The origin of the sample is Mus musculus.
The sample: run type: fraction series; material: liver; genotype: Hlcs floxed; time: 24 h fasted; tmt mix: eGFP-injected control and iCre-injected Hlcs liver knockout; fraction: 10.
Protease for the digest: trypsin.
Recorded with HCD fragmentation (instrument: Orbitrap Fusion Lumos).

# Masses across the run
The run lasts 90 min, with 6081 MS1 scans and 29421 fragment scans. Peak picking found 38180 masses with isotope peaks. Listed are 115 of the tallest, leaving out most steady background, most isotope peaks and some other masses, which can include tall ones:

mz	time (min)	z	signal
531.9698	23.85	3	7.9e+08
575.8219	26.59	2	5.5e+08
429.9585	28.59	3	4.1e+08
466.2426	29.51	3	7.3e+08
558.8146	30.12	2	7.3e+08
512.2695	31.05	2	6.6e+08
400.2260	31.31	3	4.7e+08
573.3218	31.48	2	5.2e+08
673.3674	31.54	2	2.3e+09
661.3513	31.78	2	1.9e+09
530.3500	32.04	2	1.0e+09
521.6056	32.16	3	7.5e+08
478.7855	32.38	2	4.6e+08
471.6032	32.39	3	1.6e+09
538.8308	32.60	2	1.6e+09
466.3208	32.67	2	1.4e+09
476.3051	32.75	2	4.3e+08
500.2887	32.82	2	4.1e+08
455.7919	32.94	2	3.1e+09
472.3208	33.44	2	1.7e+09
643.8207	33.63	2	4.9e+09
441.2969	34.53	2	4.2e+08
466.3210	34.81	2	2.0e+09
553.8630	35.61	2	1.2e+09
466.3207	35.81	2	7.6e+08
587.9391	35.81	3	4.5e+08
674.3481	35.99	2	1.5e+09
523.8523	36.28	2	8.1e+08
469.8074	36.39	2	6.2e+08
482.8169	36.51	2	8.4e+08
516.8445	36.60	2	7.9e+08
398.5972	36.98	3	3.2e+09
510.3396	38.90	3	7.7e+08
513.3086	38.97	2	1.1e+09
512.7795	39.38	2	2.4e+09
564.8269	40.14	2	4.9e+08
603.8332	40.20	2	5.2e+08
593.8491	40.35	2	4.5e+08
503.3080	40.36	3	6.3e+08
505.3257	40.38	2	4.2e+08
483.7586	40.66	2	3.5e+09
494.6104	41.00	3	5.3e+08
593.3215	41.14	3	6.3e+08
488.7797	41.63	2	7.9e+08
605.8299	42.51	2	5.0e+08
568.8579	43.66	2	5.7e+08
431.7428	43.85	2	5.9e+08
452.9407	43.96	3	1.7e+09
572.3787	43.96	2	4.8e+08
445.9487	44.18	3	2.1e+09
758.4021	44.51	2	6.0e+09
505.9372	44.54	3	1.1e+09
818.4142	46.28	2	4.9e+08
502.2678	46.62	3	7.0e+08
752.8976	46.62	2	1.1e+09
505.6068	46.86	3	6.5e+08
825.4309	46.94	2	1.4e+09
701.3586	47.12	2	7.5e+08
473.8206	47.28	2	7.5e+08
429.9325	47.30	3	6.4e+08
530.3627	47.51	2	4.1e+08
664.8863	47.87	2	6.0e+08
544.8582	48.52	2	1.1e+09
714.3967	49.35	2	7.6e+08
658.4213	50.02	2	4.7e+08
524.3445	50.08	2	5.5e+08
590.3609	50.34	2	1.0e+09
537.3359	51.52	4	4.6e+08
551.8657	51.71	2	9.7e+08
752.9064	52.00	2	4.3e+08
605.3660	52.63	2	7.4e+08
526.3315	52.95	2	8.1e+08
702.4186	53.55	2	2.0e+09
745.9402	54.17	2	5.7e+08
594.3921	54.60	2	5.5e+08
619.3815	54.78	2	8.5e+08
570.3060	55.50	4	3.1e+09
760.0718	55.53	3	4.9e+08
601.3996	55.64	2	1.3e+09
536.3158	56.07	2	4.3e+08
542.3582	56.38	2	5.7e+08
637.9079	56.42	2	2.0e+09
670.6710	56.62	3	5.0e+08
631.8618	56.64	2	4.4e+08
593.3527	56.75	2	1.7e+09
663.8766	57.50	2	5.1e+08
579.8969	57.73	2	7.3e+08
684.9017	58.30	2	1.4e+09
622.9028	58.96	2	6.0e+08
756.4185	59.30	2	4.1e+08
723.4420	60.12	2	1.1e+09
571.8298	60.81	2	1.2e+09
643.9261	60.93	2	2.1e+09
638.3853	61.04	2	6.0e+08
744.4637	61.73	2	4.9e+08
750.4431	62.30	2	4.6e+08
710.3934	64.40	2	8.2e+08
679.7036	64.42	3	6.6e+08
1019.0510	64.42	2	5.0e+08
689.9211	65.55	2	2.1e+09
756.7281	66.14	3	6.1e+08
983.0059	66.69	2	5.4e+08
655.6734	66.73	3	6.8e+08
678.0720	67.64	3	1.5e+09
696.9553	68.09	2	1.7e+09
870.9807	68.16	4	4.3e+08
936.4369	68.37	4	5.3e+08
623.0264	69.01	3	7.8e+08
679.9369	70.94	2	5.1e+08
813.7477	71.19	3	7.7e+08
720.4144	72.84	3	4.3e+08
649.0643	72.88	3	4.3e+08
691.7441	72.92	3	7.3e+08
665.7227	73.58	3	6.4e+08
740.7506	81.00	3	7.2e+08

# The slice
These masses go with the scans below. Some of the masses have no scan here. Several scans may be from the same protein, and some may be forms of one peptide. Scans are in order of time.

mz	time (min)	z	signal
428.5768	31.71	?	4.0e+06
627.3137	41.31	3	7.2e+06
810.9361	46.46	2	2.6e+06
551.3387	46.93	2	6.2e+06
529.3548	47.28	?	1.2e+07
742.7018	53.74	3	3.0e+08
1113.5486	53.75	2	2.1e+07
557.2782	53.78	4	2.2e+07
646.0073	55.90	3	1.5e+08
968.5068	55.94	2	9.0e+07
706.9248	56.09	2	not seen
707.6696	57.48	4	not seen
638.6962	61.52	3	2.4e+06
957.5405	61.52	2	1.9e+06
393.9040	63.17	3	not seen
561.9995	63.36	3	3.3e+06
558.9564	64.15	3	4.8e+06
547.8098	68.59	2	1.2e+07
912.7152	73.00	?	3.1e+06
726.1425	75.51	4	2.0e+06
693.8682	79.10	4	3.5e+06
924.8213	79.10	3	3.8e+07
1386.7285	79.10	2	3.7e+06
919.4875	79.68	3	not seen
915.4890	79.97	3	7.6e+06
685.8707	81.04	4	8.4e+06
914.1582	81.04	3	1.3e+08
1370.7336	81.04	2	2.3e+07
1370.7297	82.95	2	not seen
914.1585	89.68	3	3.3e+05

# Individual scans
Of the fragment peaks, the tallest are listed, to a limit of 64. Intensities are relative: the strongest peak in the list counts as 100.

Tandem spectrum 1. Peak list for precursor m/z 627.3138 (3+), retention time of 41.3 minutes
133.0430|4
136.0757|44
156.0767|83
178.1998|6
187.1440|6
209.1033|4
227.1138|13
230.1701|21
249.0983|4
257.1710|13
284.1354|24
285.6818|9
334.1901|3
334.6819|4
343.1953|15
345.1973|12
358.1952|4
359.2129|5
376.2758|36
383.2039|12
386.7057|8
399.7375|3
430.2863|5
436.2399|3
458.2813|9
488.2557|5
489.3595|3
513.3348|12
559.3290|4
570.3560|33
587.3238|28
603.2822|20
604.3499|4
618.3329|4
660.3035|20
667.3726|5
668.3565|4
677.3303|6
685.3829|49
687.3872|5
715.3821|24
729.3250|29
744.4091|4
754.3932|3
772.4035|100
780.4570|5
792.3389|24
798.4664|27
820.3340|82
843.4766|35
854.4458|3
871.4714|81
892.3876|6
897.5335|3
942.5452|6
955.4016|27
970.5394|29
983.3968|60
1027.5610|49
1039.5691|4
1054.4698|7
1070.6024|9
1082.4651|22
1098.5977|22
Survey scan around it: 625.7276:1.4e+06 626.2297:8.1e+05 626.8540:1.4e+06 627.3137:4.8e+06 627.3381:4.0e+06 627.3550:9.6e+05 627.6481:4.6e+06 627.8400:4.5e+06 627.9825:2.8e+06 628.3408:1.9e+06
Fragment annotation: 820.3340 b5; 983.3968 b6; 685.3829 y4; 136.0757 imm(Y); 376.2758 y1; 570.3560 y3; 955.4016 a6; 798.4664 y5; 792.3389 a5; 1082.4651 b7; 230.1701 intact tag; 603.2822 b3; 660.3035 b4; 343.1953 y4++; 257.1710 y2++; 513.3348 y2; 285.6818 y3++; 1054.4698 a7; 667.3726 y4-H2O; 359.2129 b1; 488.2557 b2; 668.3565 y4-NH3; 133.0430 imm(C(cam)); 334.6819 y4-NH3++; 399.7375 y5++; 897.5335 y6
Best match: (tmt)-EEDGC(cam)YVIN(deam)GHK(tmt) (99%)

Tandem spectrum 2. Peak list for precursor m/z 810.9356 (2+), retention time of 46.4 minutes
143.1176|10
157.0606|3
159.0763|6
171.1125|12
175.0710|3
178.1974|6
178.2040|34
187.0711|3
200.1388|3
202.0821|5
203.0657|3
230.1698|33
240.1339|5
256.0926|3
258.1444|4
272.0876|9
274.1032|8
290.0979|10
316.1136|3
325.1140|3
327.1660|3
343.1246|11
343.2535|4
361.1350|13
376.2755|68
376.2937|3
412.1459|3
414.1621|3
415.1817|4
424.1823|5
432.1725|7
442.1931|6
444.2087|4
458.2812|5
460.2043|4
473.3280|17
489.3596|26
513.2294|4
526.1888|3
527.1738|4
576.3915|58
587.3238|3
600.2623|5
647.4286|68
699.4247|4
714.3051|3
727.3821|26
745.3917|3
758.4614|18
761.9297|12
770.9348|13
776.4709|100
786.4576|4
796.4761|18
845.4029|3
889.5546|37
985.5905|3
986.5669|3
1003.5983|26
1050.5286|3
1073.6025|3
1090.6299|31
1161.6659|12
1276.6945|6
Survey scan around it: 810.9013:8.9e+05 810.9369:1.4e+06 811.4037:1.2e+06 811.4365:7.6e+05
Fragment annotation: 776.4709 y5; 647.4286 y4; 376.2755 y1; 576.3915 y3; 889.5546 y6; 230.1698 intact tag; 1090.6299 y8; 1003.5983 y7; 489.3596 y2; 758.4614 y5-H2O; 361.1350 internal ASSD; 171.1125 b2; 1161.6659 y9; 290.0979 internal SSD; 143.1176 a2; 272.0876 internal SSD-H2O; 274.1032 internal SDA; 1276.6945 y10; 159.0763 internal AS; 442.1931 b5-H2O; 600.2623 b7-H2O; 202.0821 internal SN; 240.1339 b3-H2O; 258.1444 b3; 460.2043 b5; 444.2087 internal SNIE; 513.2294 b6-H2O; 256.0926 internal SDA-H2O; 203.0657 internal SD; 1073.6025 y8-NH3; 175.0710 internal SS; 714.3051 b8-H2O; 986.5669 y7-NH3; 327.1660 b4-H2O; 985.5905 y7-H2O; 157.0606 internal SS-H2O; 845.4029 b9; 187.0711 internal DA
Best match: VASSDASNIEASIK(tmt) (99%)

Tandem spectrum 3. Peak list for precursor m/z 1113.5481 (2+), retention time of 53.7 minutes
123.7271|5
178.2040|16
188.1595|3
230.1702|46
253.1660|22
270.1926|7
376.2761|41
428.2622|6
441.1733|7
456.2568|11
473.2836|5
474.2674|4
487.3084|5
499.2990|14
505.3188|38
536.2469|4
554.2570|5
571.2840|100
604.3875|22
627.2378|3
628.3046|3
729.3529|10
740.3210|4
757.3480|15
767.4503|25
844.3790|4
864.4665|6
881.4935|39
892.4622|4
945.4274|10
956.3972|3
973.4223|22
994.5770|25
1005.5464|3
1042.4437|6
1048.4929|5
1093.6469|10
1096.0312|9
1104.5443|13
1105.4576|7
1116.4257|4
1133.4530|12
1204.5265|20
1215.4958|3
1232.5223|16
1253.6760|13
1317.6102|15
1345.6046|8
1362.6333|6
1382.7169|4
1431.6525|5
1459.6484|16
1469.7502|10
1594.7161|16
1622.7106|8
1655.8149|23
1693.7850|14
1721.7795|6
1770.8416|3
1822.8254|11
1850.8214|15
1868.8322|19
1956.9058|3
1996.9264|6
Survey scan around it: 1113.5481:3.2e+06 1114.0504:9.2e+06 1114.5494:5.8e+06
Fragment annotation: 571.2840 b5; 230.1702 intact tag; 376.2761 y1; 881.4935 y5; 505.3188 y2; 767.4503 y4; 994.5770 y6; 1655.8149 y12; 604.3875 y3; 253.1660 b2-NH3; 973.4223 b9; 1204.5265 a11; 1594.7161 a14; 1459.6484 b13; 1232.5223 b11; 757.3480 b7; 1317.6102 a12; 1850.8214 b16; 1693.7850 a15; 1104.5443 parent-H2O++; 1253.6760 y8; 1133.4530 b10; 1822.8254 a16; 456.2568 b4; 945.4274 a9; 1469.7502 y10; 1093.6469 y7; 729.3529 a7; 1345.6046 b12; 1622.7106 b14; 270.1926 b2; 1105.4576 a10; 428.2622 a4; 1721.7795 b15; 864.4665 y5-NH3; 1048.4929 y16-NH3++; 487.3084 y2-H2O; 554.2570 b5-NH3; 1431.6525 a13; 740.3210 b7-NH3; 1116.4257 b10-NH3; 1382.7169 y9; 844.3790 b8; 1770.8416 y13; 1956.9058 y15; 1215.4958 b11-NH3; 956.3972 b9-NH3; 628.3046 b6
Best match: LRGEDGESEC(cam)VINYVEK(tmt) (99%)

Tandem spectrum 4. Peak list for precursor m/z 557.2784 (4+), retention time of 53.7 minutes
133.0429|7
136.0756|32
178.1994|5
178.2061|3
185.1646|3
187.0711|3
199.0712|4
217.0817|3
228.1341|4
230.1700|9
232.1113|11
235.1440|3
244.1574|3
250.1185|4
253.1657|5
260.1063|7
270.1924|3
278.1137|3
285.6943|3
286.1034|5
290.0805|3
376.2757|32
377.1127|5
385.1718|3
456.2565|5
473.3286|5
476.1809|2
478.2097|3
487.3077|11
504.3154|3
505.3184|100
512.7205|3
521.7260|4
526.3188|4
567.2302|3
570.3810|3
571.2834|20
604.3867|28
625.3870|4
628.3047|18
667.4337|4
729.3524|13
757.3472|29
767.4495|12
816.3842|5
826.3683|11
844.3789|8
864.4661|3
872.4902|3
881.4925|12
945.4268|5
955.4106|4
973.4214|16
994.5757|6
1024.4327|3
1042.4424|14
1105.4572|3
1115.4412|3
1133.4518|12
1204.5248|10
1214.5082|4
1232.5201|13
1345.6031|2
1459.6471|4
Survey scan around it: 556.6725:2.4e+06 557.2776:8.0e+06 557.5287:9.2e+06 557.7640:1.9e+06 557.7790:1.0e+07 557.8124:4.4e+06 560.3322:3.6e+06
Same neutral mass as scan 3, at another charge and at about the same time. Recurring here: that scan's b12, b13, y1, y2, y3, y4, y5 and y6.
Fragment annotation: 505.3184 y2; 136.0756 imm(Y); 376.2757 y1; 757.3472 b7; 604.3867 y3; 571.2834 b5; 628.3047 b6; 973.4214 b9; 1232.5201 b11; 729.3524 a7; 881.4925 y5; 1133.4518 b10; 767.4495 y4; 232.1113 internal C(cam)V-CO; 487.3077 y2-H2O; 826.3683 b8-H2O; 1204.5248 a11; 230.1700 intact tag; 844.3789 b8; 133.0429 imm(C(cam)); 260.1063 internal C(cam)V; 994.5757 y6; 253.1657 y2++; 377.1127 internal SEC(cam); 456.2565 b4; 945.4268 a9; 816.3842 a8; 199.0712 internal ES-H2O; 228.1341 internal IN; 955.4106 b9-H2O; 1214.5082 b11-H2O; 250.1185 internal NY-CO; 1459.6471 b13; 567.2302 b10++; 187.0711 internal GE; 244.1574 y2-H2O++; 1105.4572 a10; 217.0817 internal ES; 1115.4412 b10-H2O; 864.4661 y5-NH3; 290.0805 internal EC(cam); 270.1924 b2; 278.1137 internal NY; 478.2097 b9-H2O++; 1345.6031 b12; 476.1809 internal SEC(cam)V
Best match: LRGEDGESEC(cam)VINYVEK(tmt) (99%)

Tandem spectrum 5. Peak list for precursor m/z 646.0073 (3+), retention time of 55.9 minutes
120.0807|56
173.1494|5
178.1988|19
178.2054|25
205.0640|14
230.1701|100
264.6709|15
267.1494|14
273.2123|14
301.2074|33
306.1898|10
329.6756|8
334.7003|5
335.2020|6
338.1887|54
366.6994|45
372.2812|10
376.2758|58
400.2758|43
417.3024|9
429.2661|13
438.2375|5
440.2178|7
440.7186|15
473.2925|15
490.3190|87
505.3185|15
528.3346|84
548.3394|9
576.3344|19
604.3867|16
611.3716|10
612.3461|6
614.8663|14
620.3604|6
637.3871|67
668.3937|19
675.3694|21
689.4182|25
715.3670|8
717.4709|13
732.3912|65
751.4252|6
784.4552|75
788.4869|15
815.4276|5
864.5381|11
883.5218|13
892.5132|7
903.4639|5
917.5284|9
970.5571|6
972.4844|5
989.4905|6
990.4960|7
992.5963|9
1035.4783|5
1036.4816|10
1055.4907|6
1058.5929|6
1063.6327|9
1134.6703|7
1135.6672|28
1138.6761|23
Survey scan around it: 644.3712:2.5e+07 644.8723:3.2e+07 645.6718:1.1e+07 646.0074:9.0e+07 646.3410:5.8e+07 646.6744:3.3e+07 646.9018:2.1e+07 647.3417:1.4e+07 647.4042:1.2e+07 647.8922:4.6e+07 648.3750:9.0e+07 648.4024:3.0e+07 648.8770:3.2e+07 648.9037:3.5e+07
Fragment annotation: 230.1701 intact tag; 490.3190 y2; 528.3346 b3; 784.4552 y4; 637.3871 y3; 732.3912 b5; 376.2758 y1; 120.0807 imm(F); 400.2758 b2; 301.2074 b1; 675.3694 b4; 668.3937 b5-CH4SO; 473.2925 y2-NH3; 273.2123 a1; 205.0640 internal M(ox)G; 883.5218 y5; 372.2812 a2; 611.3716 b4-CH4SO; 715.3670 b5-NH3; 990.4960 b8-CH4SO iso1; 970.5571 y6; 989.4905 b8-CH4SO; 620.3604 y3-NH3; 1035.4783 b8-H2O; 815.4276 b6-CH4SO
Best match: (tmt)-AVQM(ox)GM(ox)SSVFFNK(tmt) (99%)
Apparently also in the isolation window: (tmt)-AQFLVEK(tmt) [z=2] - 429.2661 b2; 505.3185 y2; 576.3344 b3; 604.3867 y3; 689.4182 b4; 717.4709 y4; 788.4869 b5; 864.5381 y5; 917.5284 b6; 992.5963 y6

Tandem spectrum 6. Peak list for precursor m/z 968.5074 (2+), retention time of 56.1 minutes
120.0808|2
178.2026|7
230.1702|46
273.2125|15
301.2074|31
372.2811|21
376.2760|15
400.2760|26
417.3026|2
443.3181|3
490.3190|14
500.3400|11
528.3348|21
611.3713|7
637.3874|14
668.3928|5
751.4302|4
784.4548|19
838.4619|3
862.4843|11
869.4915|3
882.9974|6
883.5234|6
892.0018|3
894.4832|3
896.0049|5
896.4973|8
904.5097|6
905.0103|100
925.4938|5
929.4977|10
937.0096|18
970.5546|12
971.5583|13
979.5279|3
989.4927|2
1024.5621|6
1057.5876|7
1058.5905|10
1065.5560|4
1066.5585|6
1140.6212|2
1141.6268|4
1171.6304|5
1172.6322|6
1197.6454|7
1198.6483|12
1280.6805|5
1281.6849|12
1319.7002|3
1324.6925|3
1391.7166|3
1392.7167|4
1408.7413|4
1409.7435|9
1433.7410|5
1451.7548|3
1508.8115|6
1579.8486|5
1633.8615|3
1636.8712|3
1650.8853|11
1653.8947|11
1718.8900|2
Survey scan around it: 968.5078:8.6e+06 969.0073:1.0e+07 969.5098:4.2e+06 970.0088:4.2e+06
Same neutral mass as scan 5, at another charge and at about the same time. Shared peaks include that scan's b2, b3, y1, y2, y3, y4, y5 and y6.
Fragment annotation: 230.1702 intact tag; 301.2074 b1; 400.2760 b2; 528.3348 b3; 372.2811 a2; 784.4548 y4; 376.2760 y1; 273.2125 a1; 637.3874 y3; 490.3190 y2; 971.5583 y6 iso1; 970.5546 y6; 500.3400 a3; 1057.5876 y7; 1197.6454 y9-CH4SO; 611.3713 b4-CH4SO; 883.5234 y5; 668.3928 b5-CH4SO; 1140.6212 y8-CH4SO; 989.4927 b8-CH4SO; 120.0808 imm(F)
Best match: (tmt)-AVQM(ox)GM(ox)SSVFFNK(tmt) (99%)

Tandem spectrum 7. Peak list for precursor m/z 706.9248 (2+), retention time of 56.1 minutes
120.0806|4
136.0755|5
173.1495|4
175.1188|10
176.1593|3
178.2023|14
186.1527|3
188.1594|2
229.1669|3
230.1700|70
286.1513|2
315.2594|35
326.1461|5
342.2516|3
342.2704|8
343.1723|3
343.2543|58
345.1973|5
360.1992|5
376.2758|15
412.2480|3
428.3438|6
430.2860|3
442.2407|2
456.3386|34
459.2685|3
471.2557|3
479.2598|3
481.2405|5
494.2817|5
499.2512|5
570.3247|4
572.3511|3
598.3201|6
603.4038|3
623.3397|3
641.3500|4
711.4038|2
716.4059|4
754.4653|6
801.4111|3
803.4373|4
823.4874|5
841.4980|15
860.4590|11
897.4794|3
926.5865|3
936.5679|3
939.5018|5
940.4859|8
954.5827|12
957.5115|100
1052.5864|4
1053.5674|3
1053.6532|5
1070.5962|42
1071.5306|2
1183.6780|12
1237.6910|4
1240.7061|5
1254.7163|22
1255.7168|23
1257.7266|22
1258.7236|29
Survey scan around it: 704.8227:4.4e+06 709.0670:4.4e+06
Fragment annotation: 957.5115 y10; 230.1700 intact tag; 343.2543 b1; 1070.5962 y11; 315.2594 a1; 456.3386 b2; 841.4980 b7; 954.5827 b8; 860.4590 y9; 175.1188 y1; 940.4859 y10-NH3; 428.3438 a2; 754.4653 b6; 499.2512 internal PGSGSL; 360.1992 y3; 823.4874 b7-H2O; 1053.6532 b9; 939.5018 y10-H2O; 716.4059 y7; 803.4373 y8; 1052.5864 y11-H2O; 572.3511 y5; 343.1723 y3-NH3; 1053.5674 y11-NH3; 926.5865 a8; 479.2598 y10++; 459.2685 y4; 936.5679 b8-H2O; 286.1513 y2-NH3; 442.2407 y4-NH3
Best match: (tmt)-ILPGSGSLVGQR (99%)

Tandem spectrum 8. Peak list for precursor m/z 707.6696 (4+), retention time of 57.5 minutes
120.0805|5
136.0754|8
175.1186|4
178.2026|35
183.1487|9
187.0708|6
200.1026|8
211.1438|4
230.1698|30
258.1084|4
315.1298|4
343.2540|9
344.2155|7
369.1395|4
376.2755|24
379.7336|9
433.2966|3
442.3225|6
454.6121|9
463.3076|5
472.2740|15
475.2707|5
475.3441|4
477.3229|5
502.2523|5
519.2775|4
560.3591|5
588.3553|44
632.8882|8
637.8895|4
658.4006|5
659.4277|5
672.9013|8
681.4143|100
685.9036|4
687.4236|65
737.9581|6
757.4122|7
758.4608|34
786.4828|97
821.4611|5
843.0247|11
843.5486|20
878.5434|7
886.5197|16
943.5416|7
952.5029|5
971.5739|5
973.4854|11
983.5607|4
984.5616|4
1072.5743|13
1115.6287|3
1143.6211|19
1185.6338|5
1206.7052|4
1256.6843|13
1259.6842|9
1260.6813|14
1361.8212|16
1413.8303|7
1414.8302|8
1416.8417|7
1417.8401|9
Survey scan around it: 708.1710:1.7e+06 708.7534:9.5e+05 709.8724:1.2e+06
Fragment annotation: 681.4143 y11++; 786.4828 y13++; 687.4236 b5; 588.3553 b4; 758.4608 b6; 230.1698 intact tag; 376.2755 y1; 843.5486 y6; 1143.6211 b10; 1361.8212 y11; 886.5197 b7; 1072.5743 b9; 843.0247 y14++; 183.1487 internal LP-CO; 454.6121 y11+++; 672.9013 y11-NH3++; 200.1026 internal AQ; 632.8882 y10++; 878.5434 y15++; 943.5416 b8; 187.0708 internal GE; 737.9581 y12++; 971.5739 y17++; 477.3229 y2; 475.2707 b3; 560.3591 a4; 659.4277 a5; 519.2775 internal PGAHR; 258.1084 internal GEA; 315.1298 internal QGE; 211.1438 internal LP; 1115.6287 a10
Best match: (tmt)-TSGLVAQGEALPIPGAHRPGLVTK(tmt) (99%)

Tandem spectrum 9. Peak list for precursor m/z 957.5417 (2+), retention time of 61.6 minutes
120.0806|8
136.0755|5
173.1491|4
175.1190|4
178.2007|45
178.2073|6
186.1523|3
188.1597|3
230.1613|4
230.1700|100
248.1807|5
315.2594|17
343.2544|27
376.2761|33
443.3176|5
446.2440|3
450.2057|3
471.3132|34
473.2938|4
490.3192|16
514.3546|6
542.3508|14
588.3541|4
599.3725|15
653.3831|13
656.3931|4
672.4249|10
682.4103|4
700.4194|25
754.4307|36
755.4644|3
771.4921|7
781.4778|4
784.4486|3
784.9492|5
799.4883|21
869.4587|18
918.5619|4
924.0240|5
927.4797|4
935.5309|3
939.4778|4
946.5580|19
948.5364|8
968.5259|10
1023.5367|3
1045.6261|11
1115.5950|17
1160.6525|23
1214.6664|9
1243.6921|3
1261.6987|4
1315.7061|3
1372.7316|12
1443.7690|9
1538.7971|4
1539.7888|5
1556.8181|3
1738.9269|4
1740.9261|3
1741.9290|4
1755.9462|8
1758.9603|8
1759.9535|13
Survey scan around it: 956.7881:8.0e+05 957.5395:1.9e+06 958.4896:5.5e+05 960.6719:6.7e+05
Fragment annotation: 230.1700 intact tag; 754.4307 y4; 471.3132 b2; 376.2761 y1; 343.2544 b1; 700.4194 b5; 1160.6525 b9; 799.4883 b6; 946.5580 b7; 869.4587 y5; 315.2594 a1; 1115.5950 y7; 490.3192 y2; 599.3725 b4; 542.3508 b3; 653.3831 y3; 1372.7316 y10; 1045.6261 b8; 672.4249 a5; 968.5259 y6; 1443.7690 y11; 1214.6664 y8; 948.5364 parent-H2O++; 120.0806 imm(F); 771.4921 a6; 514.3546 a3; 136.0755 imm(Y); 443.3176 a2; 1539.7888 b12 iso1; 1538.7971 b12; 781.4778 b6-H2O; 918.5619 a7; 682.4103 b5-H2O; 1261.6987 b10; 473.2938 y2-NH3; 1243.6921 b10-H2O; 1315.7061 y9
Best match: (tmt)-LQAGTVFVN(deam)TYNK(tmt) (99%)

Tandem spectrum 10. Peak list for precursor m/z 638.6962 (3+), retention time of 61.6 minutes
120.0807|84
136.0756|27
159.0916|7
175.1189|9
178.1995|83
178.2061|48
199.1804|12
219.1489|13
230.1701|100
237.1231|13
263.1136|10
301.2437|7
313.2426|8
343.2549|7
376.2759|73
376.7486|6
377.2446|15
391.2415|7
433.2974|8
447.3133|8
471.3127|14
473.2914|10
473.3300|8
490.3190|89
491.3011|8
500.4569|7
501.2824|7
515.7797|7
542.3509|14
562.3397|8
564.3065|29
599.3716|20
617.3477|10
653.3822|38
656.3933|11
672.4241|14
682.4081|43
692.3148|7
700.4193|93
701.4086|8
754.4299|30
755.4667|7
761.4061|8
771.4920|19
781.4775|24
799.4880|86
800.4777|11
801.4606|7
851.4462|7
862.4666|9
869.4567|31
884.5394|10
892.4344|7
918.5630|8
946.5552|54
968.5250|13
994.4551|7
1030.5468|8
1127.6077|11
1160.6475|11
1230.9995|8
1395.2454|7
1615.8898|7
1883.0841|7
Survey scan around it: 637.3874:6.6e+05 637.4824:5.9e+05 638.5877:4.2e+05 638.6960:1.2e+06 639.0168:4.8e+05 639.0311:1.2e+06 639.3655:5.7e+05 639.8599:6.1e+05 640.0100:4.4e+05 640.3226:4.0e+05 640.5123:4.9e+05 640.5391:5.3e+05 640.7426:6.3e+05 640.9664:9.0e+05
The same neutral mass as scan 9, in a different charge state and at about the same time. The peaks in common include that scan's b7, b9, y1, y2, y3, y4, y5 and y6.
Fragment annotation: 230.1701 intact tag; 700.4193 b5; 490.3190 y2; 799.4880 b6; 120.0807 imm(F); 376.2759 y1; 946.5552 b7; 682.4081 b5-H2O; 653.3822 y3; 869.4567 y5; 754.4299 y4; 136.0756 imm(Y); 781.4775 b6-H2O; 599.3716 b4; 771.4920 a6; 672.4241 a5; 542.3509 b3; 471.3127 b2; 968.5250 y6; 1160.6475 b9; 473.2914 y2-NH3; 918.5630 a7; 851.4462 y5-H2O; 343.2549 b1
Best match: (tmt)-LQAGTVFVN(deam)TYNK(tmt) (99%)

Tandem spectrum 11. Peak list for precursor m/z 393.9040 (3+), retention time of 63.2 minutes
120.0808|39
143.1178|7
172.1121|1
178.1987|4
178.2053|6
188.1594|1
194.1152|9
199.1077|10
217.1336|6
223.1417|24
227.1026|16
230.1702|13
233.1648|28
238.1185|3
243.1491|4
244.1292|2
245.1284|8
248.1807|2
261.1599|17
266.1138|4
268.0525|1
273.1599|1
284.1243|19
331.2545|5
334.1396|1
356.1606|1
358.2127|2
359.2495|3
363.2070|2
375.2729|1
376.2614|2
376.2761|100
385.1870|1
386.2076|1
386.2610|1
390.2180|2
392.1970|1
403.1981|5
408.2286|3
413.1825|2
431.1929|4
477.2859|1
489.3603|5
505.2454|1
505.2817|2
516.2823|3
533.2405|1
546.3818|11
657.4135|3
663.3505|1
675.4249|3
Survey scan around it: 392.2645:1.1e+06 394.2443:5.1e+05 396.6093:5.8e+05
Fragment annotation: 376.2761 y1; 120.0808 imm(F); 233.1648 a2; 284.1243 internal PEG; 261.1599 b2; 227.1026 internal PE; 230.1702 intact tag; 546.3818 y3; 199.1077 internal PE-CO; 245.1284 internal FP; 217.1336 internal FP-CO; 489.3603 y2; 431.1929 internal FPEG; 266.1138 internal PEG-H2O; 243.1491 b2-H2O; 359.2495 y1-NH3; 675.4249 y4; 408.2286 b3; 657.4135 y4-H2O; 390.2180 b3-H2O; 358.2127 internal LFP; 505.2817 b4; 477.2859 a4
Best match: FLFPEGIK(tmt) (99%)

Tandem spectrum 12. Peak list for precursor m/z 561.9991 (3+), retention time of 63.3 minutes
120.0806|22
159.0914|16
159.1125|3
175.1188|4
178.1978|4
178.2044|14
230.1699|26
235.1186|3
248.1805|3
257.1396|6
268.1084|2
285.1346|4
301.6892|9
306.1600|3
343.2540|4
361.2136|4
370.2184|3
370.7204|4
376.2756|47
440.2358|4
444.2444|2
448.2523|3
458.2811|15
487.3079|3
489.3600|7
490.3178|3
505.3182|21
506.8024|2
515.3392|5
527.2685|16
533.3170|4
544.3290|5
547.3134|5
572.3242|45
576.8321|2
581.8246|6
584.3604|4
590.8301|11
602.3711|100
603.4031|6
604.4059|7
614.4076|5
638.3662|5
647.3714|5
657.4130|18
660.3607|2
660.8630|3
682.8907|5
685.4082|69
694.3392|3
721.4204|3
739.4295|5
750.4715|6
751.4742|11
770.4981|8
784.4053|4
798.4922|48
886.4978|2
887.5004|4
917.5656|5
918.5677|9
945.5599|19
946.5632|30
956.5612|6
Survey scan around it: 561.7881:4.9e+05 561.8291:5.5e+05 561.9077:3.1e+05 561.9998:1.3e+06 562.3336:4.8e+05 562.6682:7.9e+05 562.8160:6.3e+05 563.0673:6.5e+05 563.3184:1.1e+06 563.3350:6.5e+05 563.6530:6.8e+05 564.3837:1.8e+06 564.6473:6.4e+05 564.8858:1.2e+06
Fragment annotation: 602.3711 y3; 685.4082 b4; 798.4922 b5; 376.2756 y1; 572.3242 b3; 230.1699 intact tag; 120.0806 imm(F); 505.3182 y2; 945.5599 b6; 657.4130 a4; 458.2811 b2; 301.6892 y3++; 770.4981 a5; 581.8246 b8-NH3++; 257.1396 internal FH-CO; 917.5656 a6; 739.4295 y4; 544.3290 a3; 285.1346 internal FH; 343.2540 b1; 584.3604 y3-H2O; 361.2136 y4-H2O++; 721.4204 y4-H2O; 370.2184 y4++; 487.3079 y2-H2O; 235.1186 internal HP; 886.4978 y5
Best match: (tmt)-LDNLIFHPEK(tmt) (99%)

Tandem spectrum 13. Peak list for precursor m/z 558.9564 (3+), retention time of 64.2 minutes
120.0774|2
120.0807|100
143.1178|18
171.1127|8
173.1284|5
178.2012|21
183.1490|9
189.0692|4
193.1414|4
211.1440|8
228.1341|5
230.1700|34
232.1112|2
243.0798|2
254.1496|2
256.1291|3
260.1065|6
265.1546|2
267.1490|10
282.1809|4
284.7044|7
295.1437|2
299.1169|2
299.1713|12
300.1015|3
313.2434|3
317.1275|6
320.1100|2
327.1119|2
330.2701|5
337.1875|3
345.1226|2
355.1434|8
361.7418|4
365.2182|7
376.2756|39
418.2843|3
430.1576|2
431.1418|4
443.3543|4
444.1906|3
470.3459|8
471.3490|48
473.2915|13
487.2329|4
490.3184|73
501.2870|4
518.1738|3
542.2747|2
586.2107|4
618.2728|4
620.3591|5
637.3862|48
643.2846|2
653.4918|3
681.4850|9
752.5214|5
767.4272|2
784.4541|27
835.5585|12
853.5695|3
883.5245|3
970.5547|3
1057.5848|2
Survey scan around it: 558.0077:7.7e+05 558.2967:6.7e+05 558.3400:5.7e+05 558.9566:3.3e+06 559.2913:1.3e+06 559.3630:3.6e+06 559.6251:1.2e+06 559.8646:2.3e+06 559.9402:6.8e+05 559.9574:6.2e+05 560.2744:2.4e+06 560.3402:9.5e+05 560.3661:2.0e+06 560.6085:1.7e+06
Compared with scan 5, this peptide measures about 261.15 Da lighter. The peaks in common include that scan's y1, y2, y3, y4, y5 and y6.
Fragment annotation: 120.0807 imm(F); 490.3184 y2; 637.3862 y3; 376.2756 y1; 230.1700 intact tag; 784.4541 y4; 143.1178 a2; 473.2915 y2-NH3; 299.1713 b3; 267.1490 internal FF-CO; 171.1127 b2; 317.1275 internal QMG; 260.1065 internal QM; 228.1341 internal VQ; 620.3591 y3-NH3; 618.2728 b6; 487.2329 b5; 189.0692 internal MG; 883.5245 y5; 970.5547 y6; 320.1100 internal MGM; 232.1112 internal QM-CO; 767.4272 y4-NH3; 1057.5848 y7; 295.1437 internal FF
Best match: AVQMGMSSVFFNK(tmt) (99%)

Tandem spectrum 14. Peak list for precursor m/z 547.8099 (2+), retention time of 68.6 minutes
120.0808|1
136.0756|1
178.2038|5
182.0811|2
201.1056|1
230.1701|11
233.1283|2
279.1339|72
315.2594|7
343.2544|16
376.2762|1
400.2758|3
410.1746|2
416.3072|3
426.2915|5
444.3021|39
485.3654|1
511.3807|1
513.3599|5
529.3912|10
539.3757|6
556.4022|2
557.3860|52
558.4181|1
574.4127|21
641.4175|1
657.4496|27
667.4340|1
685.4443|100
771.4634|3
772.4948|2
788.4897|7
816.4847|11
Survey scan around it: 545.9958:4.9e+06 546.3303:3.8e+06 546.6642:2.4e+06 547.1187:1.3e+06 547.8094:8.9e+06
Fragment annotation: 685.4443 b4; 279.1339 y2; 557.3860 b3; 444.3021 b2; 657.4496 a4; 343.2544 b1; 230.1701 intact tag; 816.4847 b5; 529.3912 a3; 788.4897 a5; 315.2594 a1; 539.3757 b3-H2O; 426.2915 b2-H2O; 416.3072 a2; 182.0811 y1; 410.1746 y3; 136.0756 imm(Y); 667.4340 b4-H2O
Best match: (tmt)-LTLQMPY (99%)

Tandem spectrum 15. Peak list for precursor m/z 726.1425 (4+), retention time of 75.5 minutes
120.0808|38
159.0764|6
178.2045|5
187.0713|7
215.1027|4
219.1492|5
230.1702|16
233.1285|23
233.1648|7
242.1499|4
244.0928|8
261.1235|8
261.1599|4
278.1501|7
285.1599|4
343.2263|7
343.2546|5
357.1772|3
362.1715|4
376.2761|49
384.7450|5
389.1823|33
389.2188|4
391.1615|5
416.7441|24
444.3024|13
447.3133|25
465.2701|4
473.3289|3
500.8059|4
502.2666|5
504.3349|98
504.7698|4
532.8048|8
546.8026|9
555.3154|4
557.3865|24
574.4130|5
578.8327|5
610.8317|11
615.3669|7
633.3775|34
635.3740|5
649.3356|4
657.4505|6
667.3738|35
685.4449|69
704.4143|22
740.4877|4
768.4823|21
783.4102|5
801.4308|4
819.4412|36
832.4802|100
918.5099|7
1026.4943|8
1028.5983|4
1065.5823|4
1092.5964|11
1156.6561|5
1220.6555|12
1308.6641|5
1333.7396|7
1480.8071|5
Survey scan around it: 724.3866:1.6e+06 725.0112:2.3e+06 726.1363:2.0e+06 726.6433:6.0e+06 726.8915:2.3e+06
Relative to scan 14, this peptide measures about 1806.94 Da heavier. Shared peaks include that scan's b1, b2, b3 and b4.
Fragment annotation: 832.4802 b5; 504.3349 y3; 685.4449 b4; 376.2761 y1; 120.0808 imm(F); 819.4412 y6; 633.3775 y4; 389.1823 internal LQM(ox); 447.3133 y2; 557.3865 b3; 233.1285 internal PY-CO; 704.4143 y5; 768.4823 b5-CH4SO; 230.1702 intact tag; 444.3024 b2; 1220.6555 b8; 1092.5964 b7; 244.0928 internal GGE; 261.1235 internal PY; 615.3669 y4-H2O; 918.5099 y7; 1333.7396 b9; 233.1648 internal LF-CO; 187.0713 internal GE; 657.4505 a4; 159.0764 internal GE-CO; 502.2666 internal PYQL; 343.2546 b1; 1156.6561 b8-CH4SO; 391.1615 internal GGEF; 1480.8071 b10; 1308.6641 y11; 261.1599 internal LF; 801.4308 y6-H2O; 362.1715 internal FVD; 389.2188 internal QLF; 1028.5983 b7-CH4SO; 1065.5823 y8; 215.1027 internal VD; 242.1499 internal LQ; 649.3356 internal PYQLF; 357.1772 internal IGGE
Best match: (tmt)-LTLQM(ox)PYQLFIGGEFVDAEGAK(tmt) (99%)

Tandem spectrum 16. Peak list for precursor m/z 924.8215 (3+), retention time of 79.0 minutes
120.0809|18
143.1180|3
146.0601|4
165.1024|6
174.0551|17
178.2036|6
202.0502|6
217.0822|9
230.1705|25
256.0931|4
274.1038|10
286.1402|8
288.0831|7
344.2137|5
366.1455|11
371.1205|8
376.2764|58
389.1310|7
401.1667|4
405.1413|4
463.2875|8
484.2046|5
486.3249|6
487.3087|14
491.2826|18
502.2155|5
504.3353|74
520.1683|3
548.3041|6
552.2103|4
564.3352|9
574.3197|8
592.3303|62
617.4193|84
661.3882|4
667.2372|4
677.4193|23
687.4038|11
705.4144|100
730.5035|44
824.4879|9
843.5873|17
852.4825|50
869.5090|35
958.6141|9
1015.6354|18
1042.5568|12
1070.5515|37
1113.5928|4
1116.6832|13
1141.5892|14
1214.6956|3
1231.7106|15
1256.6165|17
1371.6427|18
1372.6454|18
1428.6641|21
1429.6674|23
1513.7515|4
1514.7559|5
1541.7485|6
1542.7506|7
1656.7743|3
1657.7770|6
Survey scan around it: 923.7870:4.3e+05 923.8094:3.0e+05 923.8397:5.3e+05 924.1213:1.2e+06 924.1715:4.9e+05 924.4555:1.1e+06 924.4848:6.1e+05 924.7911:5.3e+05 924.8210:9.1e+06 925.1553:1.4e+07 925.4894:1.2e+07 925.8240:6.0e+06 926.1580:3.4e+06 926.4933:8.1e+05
Fragment annotation: 705.4144 b5; 617.4193 y3; 504.3353 y2; 592.3303 b4; 376.2764 y1; 852.4825 b6; 730.5035 y4; 1070.5515 b7; 230.1705 intact tag; 1429.6674 b11 iso1; 677.4193 a5; 1428.6641 b11; 1372.6454 b10 iso1; 1371.6427 b10; 491.2826 b3; 120.0809 imm(F); 1015.6354 y7; 1256.6165 b9; 843.5873 y5; 1231.7106 y9; 1141.5892 b8; 487.3087 y2-NH3; 1116.6832 y8; 1042.5568 a7; 366.1455 internal FW(diox); 687.4038 b5-H2O; 274.1038 internal DTG; 217.0822 internal DT; 958.6141 y6; 824.4879 a6; 564.3352 a4; 574.3197 b4-H2O; 286.1402 internal DGL; 463.2875 a3; 389.1310 internal DTGD; 288.0831 internal DDG; 1542.7506 b12 iso1; 1541.7485 b12; 486.3249 y2-H2O; 1657.7770 b13 iso1; 344.2137 b2; 1514.7559 a12 iso1; 552.2103 internal FW(diox)AD; 1113.5928 a8; 256.0931 internal DTG-H2O; 401.1667 internal DDGL; 1513.7515 a12; 405.1413 internal W(diox)AD; 1656.7743 b13; 520.1683 internal W(diox)ADD
Best match: (tmt)-GGFTIFW(diox)ADDGLDTGDLLLQK(tmt) (90%)

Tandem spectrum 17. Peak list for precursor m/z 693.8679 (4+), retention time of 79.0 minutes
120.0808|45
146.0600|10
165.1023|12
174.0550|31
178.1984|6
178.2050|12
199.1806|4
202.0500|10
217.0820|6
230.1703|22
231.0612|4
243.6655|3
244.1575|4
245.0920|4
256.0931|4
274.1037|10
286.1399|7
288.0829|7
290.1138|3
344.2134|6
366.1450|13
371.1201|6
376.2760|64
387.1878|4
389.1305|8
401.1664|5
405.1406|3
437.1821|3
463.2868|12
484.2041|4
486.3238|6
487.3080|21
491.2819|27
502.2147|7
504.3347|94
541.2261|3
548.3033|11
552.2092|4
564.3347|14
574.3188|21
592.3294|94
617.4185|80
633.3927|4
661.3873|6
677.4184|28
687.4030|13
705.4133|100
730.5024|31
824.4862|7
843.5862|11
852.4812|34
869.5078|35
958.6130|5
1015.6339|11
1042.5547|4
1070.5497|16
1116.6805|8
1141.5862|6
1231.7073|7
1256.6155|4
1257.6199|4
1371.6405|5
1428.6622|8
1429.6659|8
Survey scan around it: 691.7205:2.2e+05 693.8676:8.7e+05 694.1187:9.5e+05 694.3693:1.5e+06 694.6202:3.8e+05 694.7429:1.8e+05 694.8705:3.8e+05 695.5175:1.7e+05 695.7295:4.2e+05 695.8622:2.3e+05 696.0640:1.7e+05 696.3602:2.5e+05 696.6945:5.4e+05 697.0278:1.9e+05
The same neutral mass as scan 16, at another charge and at about the same time. Shared peaks include that scan's y2, y3, y4, y5, y6, y7, y8 and y9.
Fragment annotation: 705.4133 b5; 592.3294 b4; 504.3347 y2; 617.4185 y3; 376.2760 y1; 120.0808 imm(F); 852.4812 b6; 730.5024 y4; 677.4184 a5; 491.2819 b3; 230.1703 intact tag; 574.3188 b4-H2O; 487.3080 y2-NH3; 1070.5497 b7; 564.3347 a4; 687.4030 b5-H2O; 366.1450 internal FW(diox); 463.2868 a3; 843.5862 y5; 1015.6339 y7; 274.1037 internal DTG; 1429.6659 b11 iso1; 389.1305 internal DTGD; 1116.6805 y8; 1428.6622 b11; 1231.7073 y9; 824.4862 a6; 288.0829 internal DDG; 286.1399 internal DGL; 217.0820 internal DT; 1141.5862 b8; 486.3238 y2-H2O; 344.2134 b2; 1371.6405 b10; 958.6130 y6; 401.1664 internal DDGL; 1042.5547 a7; 256.0931 internal DTG-H2O; 1257.6199 b9 iso1; 1256.6155 b9; 387.1878 internal GLDT; 552.2092 internal FW(diox)AD; 244.1575 y2-NH3++; 231.0612 internal DD; 437.1821 internal FW(diox)A; 405.1406 internal W(diox)AD; 290.1138 internal W(diox)A
Best match: (tmt)-GGFTIFW(diox)ADDGLDTGDLLLQK(tmt) (90%)

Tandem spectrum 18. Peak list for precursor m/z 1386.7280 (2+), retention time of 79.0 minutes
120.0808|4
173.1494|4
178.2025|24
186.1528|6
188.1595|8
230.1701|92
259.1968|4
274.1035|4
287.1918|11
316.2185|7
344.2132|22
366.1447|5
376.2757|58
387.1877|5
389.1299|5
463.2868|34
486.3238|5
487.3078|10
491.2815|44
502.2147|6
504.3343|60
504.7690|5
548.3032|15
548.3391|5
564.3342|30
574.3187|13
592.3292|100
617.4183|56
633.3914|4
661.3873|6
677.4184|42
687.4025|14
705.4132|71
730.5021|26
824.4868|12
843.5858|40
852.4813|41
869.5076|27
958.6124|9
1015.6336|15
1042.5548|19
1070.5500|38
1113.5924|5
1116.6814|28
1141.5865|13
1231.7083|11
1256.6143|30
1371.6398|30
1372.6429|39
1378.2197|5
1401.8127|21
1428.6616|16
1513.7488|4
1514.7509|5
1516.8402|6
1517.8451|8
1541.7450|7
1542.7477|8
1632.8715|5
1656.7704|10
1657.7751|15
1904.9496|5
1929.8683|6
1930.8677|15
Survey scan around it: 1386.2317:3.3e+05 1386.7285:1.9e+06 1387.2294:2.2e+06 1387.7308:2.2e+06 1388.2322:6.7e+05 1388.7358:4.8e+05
The same neutral mass as scan 17, at another charge and at about the same time. Shared peaks include that scan's y2, y3, y4, y5, y6, y7, y8 and y9.
Fragment annotation: 592.3292 b4; 230.1701 intact tag; 705.4132 b5; 504.3343 y2; 376.2757 y1; 617.4183 y3; 491.2815 b3; 677.4184 a5; 852.4813 b6; 843.5858 y5; 1372.6429 b10 iso1; 1070.5500 b7; 463.2868 a3; 1371.6398 b10; 1256.6143 b9; 564.3342 a4; 1116.6814 y8; 730.5021 y4; 344.2132 b2; 1401.8127 y11; 1042.5548 a7; 1428.6616 b11; 1015.6336 y7; 1657.7751 b13 iso1; 687.4025 b5-H2O; 574.3187 b4-H2O; 1141.5865 b8; 824.4868 a6; 287.1918 b1; 1231.7083 y9; 487.3078 y2-NH3; 1656.7704 b13; 958.6124 y6; 1517.8451 y12 iso1; 1542.7477 b12 iso1; 316.2185 a2; 1541.7450 b12; 1929.8683 b16; 1516.8402 y12; 486.3238 y2-H2O; 1514.7509 a12 iso1; 387.1877 internal GLDT; 1378.2197 parent-NH3++; 1113.5924 a8; 389.1299 internal DTGD; 366.1447 internal FW(diox); 120.0808 imm(F); 259.1968 a1; 274.1035 internal DTG; 1513.7488 a12
Best match: (tmt)-GGFTIFW(diox)ADDGLDTGDLLLQK(tmt) (90%)

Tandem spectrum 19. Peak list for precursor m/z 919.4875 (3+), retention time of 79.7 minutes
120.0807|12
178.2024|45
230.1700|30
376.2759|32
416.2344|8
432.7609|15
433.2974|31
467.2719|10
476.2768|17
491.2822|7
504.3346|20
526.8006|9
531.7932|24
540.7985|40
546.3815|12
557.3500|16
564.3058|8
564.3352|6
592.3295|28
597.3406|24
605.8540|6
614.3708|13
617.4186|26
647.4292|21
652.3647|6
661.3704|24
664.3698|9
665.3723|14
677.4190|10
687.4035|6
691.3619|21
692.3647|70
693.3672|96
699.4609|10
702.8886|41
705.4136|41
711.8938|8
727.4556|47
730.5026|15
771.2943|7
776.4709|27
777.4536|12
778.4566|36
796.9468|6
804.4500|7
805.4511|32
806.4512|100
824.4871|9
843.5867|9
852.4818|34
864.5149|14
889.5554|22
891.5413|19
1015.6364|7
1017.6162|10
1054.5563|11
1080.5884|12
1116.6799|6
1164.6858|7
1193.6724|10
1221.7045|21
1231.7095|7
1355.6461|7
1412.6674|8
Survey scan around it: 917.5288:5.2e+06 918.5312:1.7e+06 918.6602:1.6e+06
Compared with scan 18, this peptide measures about 16.00 Da lighter. The peaks in common include scan 18's y1, y2, y3, y4, y5, y7, y8 and y9. Shifted by that mass: that scan's b7 to 1054.5563, b10 to 1355.6461, b11 to 1412.6674.
Fragment annotation: 705.4136 b5; 852.4818 b6; 376.2759 y1; 230.1700 intact tag; 592.3295 b4; 617.4186 y3; 504.3346 y2; 730.5026 y4; 120.0807 imm(F); 1054.5563 b7; 677.4190 a5; 824.4871 a6; 843.5867 y5; 1412.6674 b11; 1015.6364 y7; 491.2822 b3; 1355.6461 b10; 1231.7095 y9; 687.4035 b5-H2O; 564.3352 a4; 1116.6799 y8
Best match: (tmt)-GGFTIFW(ox)ADDGLDTGDLLLQK(tmt) (90%)

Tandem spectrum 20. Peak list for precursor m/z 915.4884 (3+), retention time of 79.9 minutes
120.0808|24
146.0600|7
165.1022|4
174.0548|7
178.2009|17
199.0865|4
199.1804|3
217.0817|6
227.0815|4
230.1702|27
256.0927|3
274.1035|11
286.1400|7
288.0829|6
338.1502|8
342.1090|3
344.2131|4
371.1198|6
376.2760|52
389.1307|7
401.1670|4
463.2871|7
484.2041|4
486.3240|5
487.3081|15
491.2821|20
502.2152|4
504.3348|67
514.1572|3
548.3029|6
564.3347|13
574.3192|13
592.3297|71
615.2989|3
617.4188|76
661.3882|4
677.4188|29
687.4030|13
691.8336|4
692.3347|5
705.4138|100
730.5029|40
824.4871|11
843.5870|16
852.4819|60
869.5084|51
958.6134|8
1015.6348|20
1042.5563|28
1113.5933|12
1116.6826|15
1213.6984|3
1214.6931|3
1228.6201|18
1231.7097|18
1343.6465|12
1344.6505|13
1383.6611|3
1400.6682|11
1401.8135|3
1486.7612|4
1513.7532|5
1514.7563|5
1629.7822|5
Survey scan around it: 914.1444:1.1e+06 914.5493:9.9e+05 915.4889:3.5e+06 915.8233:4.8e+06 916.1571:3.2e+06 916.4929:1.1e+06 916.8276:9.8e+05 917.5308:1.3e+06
Relative to scan 19, the neutral mass is about 12.00 Da lighter. Shared peaks include scan 19's y1, y2, y3, y4, y5, y7, y8 and y9. Shifted by that mass: that scan's b7 to 1042.5563, b10 to 1343.6465, b11 to 1400.6682.
Fragment annotation: 705.4138 b5; 617.4188 y3; 592.3297 b4; 504.3348 y2; 852.4819 b6; 376.2760 y1; 730.5029 y4; 677.4188 a5; 1042.5563 b7; 230.1702 intact tag; 120.0808 imm(F); 491.2821 b3; 1015.6348 y7; 1228.6201 b9; 1231.7097 y9; 843.5870 y5; 487.3081 y2-NH3; 1116.6826 y8; 564.3347 a4; 687.4030 b5-H2O; 574.3192 b4-H2O; 1344.6505 b10 iso1; 1343.6465 b10; 1113.5933 b8; 1400.6682 b11; 824.4871 a6; 274.1035 internal DTG; 338.1502 internal FW(kyn); 958.6134 y6; 463.2871 a3; 286.1400 internal DGL; 389.1307 internal DTGD; 288.0829 internal DDG; 217.0817 internal DT; 486.3240 y2-H2O; 1514.7563 b12 iso1; 1513.7532 b12; 401.1670 internal DDGL; 344.2131 b2; 256.0927 internal DTG-H2O; 1401.8135 y11; 1214.6931 y9-NH3; 1213.6984 y9-H2O
Best match: (tmt)-GGFTIFW(kyn)ADDGLDTGDLLLQK(tmt) (90%)

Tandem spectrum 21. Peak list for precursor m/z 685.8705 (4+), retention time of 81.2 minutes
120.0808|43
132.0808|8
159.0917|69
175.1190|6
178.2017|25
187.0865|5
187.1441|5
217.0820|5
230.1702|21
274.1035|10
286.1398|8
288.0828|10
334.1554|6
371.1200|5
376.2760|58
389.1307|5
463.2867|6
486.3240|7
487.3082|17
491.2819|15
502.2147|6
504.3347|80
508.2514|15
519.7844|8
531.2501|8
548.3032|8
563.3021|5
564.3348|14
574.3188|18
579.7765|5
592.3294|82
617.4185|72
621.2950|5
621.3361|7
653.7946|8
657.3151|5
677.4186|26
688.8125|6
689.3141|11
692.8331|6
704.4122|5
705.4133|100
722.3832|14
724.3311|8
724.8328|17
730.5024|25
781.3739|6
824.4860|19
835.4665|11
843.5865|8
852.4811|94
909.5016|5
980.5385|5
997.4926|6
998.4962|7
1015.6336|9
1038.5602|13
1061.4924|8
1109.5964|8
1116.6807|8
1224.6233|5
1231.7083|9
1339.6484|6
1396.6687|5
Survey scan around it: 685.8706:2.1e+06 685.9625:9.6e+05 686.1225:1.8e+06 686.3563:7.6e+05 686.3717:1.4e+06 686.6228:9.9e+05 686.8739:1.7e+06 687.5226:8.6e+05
Compared with scan 20, the neutral mass is about 3.99 Da lighter. Recurring here: scan 20's y1, y2, y3, y4, y5, y7, y8 and y9. Shifted by that mass: that scan's b7 to 1038.5602, b8 to 1109.5964, b9 to 1224.6233, b10 to 1339.6484, b11 to 1396.6687.
Fragment annotation: 705.4133 b5; 852.4811 b6; 592.3294 b4; 504.3347 y2; 617.4185 y3; 159.0917 imm(W); 376.2760 y1; 120.0808 imm(F); 677.4186 a5; 730.5024 y4; 230.1702 intact tag; 824.4860 a6; 574.3188 b4-H2O; 487.3082 y2-NH3; 491.2819 b3; 564.3348 a4; 1038.5602 b7; 274.1035 internal DTG; 288.0828 internal DDG; 1015.6336 y7; 1231.7083 y9; 1109.5964 b8; 1116.6807 y8; 843.5865 y5; 286.1398 internal DGL; 486.3240 y2-H2O; 463.2867 a3; 334.1554 internal FW; 1339.6484 b10; 1396.6687 b11; 217.0820 internal DT; 389.1307 internal DTGD; 1224.6233 b9; 563.3021 y18++++
Best match: (tmt)-GGFTIFWADDGLDTGDLLLQK(tmt) (99%)

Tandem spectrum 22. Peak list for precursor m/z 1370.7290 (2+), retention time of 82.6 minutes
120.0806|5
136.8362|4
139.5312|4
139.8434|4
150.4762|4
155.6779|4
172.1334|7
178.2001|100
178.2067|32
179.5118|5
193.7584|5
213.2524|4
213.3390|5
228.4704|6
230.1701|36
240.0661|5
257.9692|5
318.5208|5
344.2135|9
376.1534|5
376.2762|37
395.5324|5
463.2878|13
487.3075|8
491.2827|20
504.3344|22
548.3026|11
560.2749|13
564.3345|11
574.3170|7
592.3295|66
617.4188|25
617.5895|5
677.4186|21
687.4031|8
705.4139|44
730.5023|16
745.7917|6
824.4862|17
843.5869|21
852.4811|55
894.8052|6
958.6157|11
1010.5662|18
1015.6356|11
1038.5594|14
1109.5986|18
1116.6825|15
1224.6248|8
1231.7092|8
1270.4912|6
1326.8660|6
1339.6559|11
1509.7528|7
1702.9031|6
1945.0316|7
Same neutral mass as scan 21, in a different charge state. The peaks in common include that scan's y1, y2, y3, y4, y5, y7, y8 and y9.
Fragment annotation: 592.3295 b4; 852.4811 b6; 705.4139 b5; 376.2762 y1; 230.1701 intact tag; 617.4188 y3; 504.3344 y2; 843.5869 y5; 677.4186 a5; 491.2827 b3; 1010.5662 a7; 1109.5986 b8; 824.4862 a6; 730.5023 y4; 1116.6825 y8; 1038.5594 b7; 463.2878 a3; 564.3345 a4; 1015.6356 y7; 958.6157 y6; 1339.6559 b10; 344.2135 b2; 1224.6248 b9; 487.3075 y2-NH3; 1231.7092 y9; 687.4031 b5-H2O; 574.3170 b4-H2O; 1509.7528 b12; 1702.9031 y14; 120.0806 imm(F)
Best match: (tmt)-GGFTIFWADDGLDTGDLLLQK(tmt) (99%)

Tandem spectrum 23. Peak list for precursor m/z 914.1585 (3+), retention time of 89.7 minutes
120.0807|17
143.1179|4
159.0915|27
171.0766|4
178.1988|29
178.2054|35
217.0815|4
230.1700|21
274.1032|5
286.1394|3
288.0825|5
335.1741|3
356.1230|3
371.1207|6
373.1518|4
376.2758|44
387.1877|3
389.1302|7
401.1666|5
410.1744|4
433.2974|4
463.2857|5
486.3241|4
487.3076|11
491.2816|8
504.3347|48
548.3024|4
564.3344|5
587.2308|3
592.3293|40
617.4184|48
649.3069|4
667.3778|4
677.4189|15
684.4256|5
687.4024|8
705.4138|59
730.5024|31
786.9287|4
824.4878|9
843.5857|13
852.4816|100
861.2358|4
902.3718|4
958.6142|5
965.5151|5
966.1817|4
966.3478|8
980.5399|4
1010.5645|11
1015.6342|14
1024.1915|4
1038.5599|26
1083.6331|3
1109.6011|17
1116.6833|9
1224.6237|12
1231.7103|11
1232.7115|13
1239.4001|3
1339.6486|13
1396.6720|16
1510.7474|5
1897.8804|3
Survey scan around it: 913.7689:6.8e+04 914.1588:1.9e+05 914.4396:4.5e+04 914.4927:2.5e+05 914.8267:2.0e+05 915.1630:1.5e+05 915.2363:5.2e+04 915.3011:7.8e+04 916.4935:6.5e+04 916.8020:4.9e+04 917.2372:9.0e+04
Same neutral mass as scan 21, at another charge, but 9 min later. Shared peaks include that scan's y1, y2, y3, y4, y5, y7, y8 and y9.
Fragment annotation: 852.4816 b6; 705.4138 b5; 504.3347 y2; 617.4184 y3; 376.2758 y1; 592.3293 b4; 730.5024 y4; 159.0915 imm(W); 1038.5599 b7; 230.1700 intact tag; 1109.6011 b8; 120.0807 imm(F); 1396.6720 b11; 677.4189 a5; 1015.6342 y7; 1232.7115 y9 iso1; 843.5857 y5; 1339.6486 b10; 1224.6237 b9; 1231.7103 y9; 1010.5645 a7; 487.3076 y2-NH3; 1116.6833 y8; 824.4878 a6; 687.4024 b5-H2O; 491.2816 b3; 389.1302 internal DTGD; 274.1032 internal DTG; 288.0825 internal DDG; 401.1666 internal DDGL; 463.2857 a3; 564.3344 a4; 958.6142 y6; 217.0815 internal DT; 486.3241 y2-H2O; 373.1518 internal WAD; 286.1394 internal DGL; 1897.8804 b16; 387.1877 internal GLDT
Best match: (tmt)-GGFTIFWADDGLDTGDLLLQK(tmt) (99%)

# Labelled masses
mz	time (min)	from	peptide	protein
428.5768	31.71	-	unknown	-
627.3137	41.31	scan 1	(tmt)-EEDGC(cam)YVIN(deam)GHK(tmt)	Acad10
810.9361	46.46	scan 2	VASSDASNIEASIK(tmt)	Acad10
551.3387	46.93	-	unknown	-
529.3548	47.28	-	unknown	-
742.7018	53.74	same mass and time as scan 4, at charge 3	LRGEDGESEC(cam)VINYVEK(tmt)	Aldh1l1
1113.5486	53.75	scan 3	LRGEDGESEC(cam)VINYVEK(tmt)	Aldh1l1
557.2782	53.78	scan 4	LRGEDGESEC(cam)VINYVEK(tmt)	Aldh1l1
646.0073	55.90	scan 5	(tmt)-AVQM(ox)GM(ox)SSVFFNK(tmt)	Aldh1l1
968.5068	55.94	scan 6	(tmt)-AVQM(ox)GM(ox)SSVFFNK(tmt)	Aldh1l1
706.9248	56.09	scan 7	(tmt)-ILPGSGSLVGQR	Aldh1l1
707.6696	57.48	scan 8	(tmt)-TSGLVAQGEALPIPGAHRPGLVTK(tmt)	Aldh1l1
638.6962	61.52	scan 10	(tmt)-LQAGTVFVN(deam)TYNK(tmt)	Aldh1l1
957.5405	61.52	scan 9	(tmt)-LQAGTVFVN(deam)TYNK(tmt)	Aldh1l1
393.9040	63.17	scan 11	FLFPEGIK(tmt)	Aldh1l1 (or a close relative)
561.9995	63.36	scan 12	(tmt)-LDNLIFHPEK(tmt)	Acad10
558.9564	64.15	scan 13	AVQMGMSSVFFNK(tmt)	Aldh1l1
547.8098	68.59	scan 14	(tmt)-LTLQMPY	Aldh1l1
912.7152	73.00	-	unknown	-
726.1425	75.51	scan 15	(tmt)-LTLQM(ox)PYQLFIGGEFVDAEGAK(tmt)	Aldh1l1
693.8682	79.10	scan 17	(tmt)-GGFTIFW(diox)ADDGLDTGDLLLQK(tmt)	Aldh1l1
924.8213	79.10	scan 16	(tmt)-GGFTIFW(diox)ADDGLDTGDLLLQK(tmt)	Aldh1l1
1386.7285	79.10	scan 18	(tmt)-GGFTIFW(diox)ADDGLDTGDLLLQK(tmt)	Aldh1l1
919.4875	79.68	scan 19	(tmt)-GGFTIFW(ox)ADDGLDTGDLLLQK(tmt)	Aldh1l1
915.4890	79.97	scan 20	(tmt)-GGFTIFW(kyn)ADDGLDTGDLLLQK(tmt)	Aldh1l1
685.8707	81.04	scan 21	(tmt)-GGFTIFWADDGLDTGDLLLQK(tmt)	Aldh1l1
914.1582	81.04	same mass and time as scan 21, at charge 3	(tmt)-GGFTIFWADDGLDTGDLLLQK(tmt)	Aldh1l1
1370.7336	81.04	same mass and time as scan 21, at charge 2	(tmt)-GGFTIFWADDGLDTGDLLLQK(tmt)	Aldh1l1
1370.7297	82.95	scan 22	(tmt)-GGFTIFWADDGLDTGDLLLQK(tmt)	Aldh1l1
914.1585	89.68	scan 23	(tmt)-GGFTIFWADDGLDTGDLLLQK(tmt)	Aldh1l1

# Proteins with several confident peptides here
- Scans 1, 2 and 12: 3 peptides of Acyl-CoA dehydrogenase family member 10 (Acad10, Q8K370). These scans cover residues 466-475 and 799-824 of its 1069 residues.
- Scans 3, 4, 5, 6, 7, 8, 9, 10, 11, 13, 14, 15, 16, 17, 18, 19, 20, 21, 22 and 23: 9 peptides of Cytosolic 10-formyltetrahydrofolate dehydrogenase (Aldh1l1, Q8R0Y6). These scans cover residues 130-150, 167-174, 251-274, 395-411, 416-437, 625-636, 691-703 and 853-865 of its 902 residues. 1 of the peptides could also come from a close relative.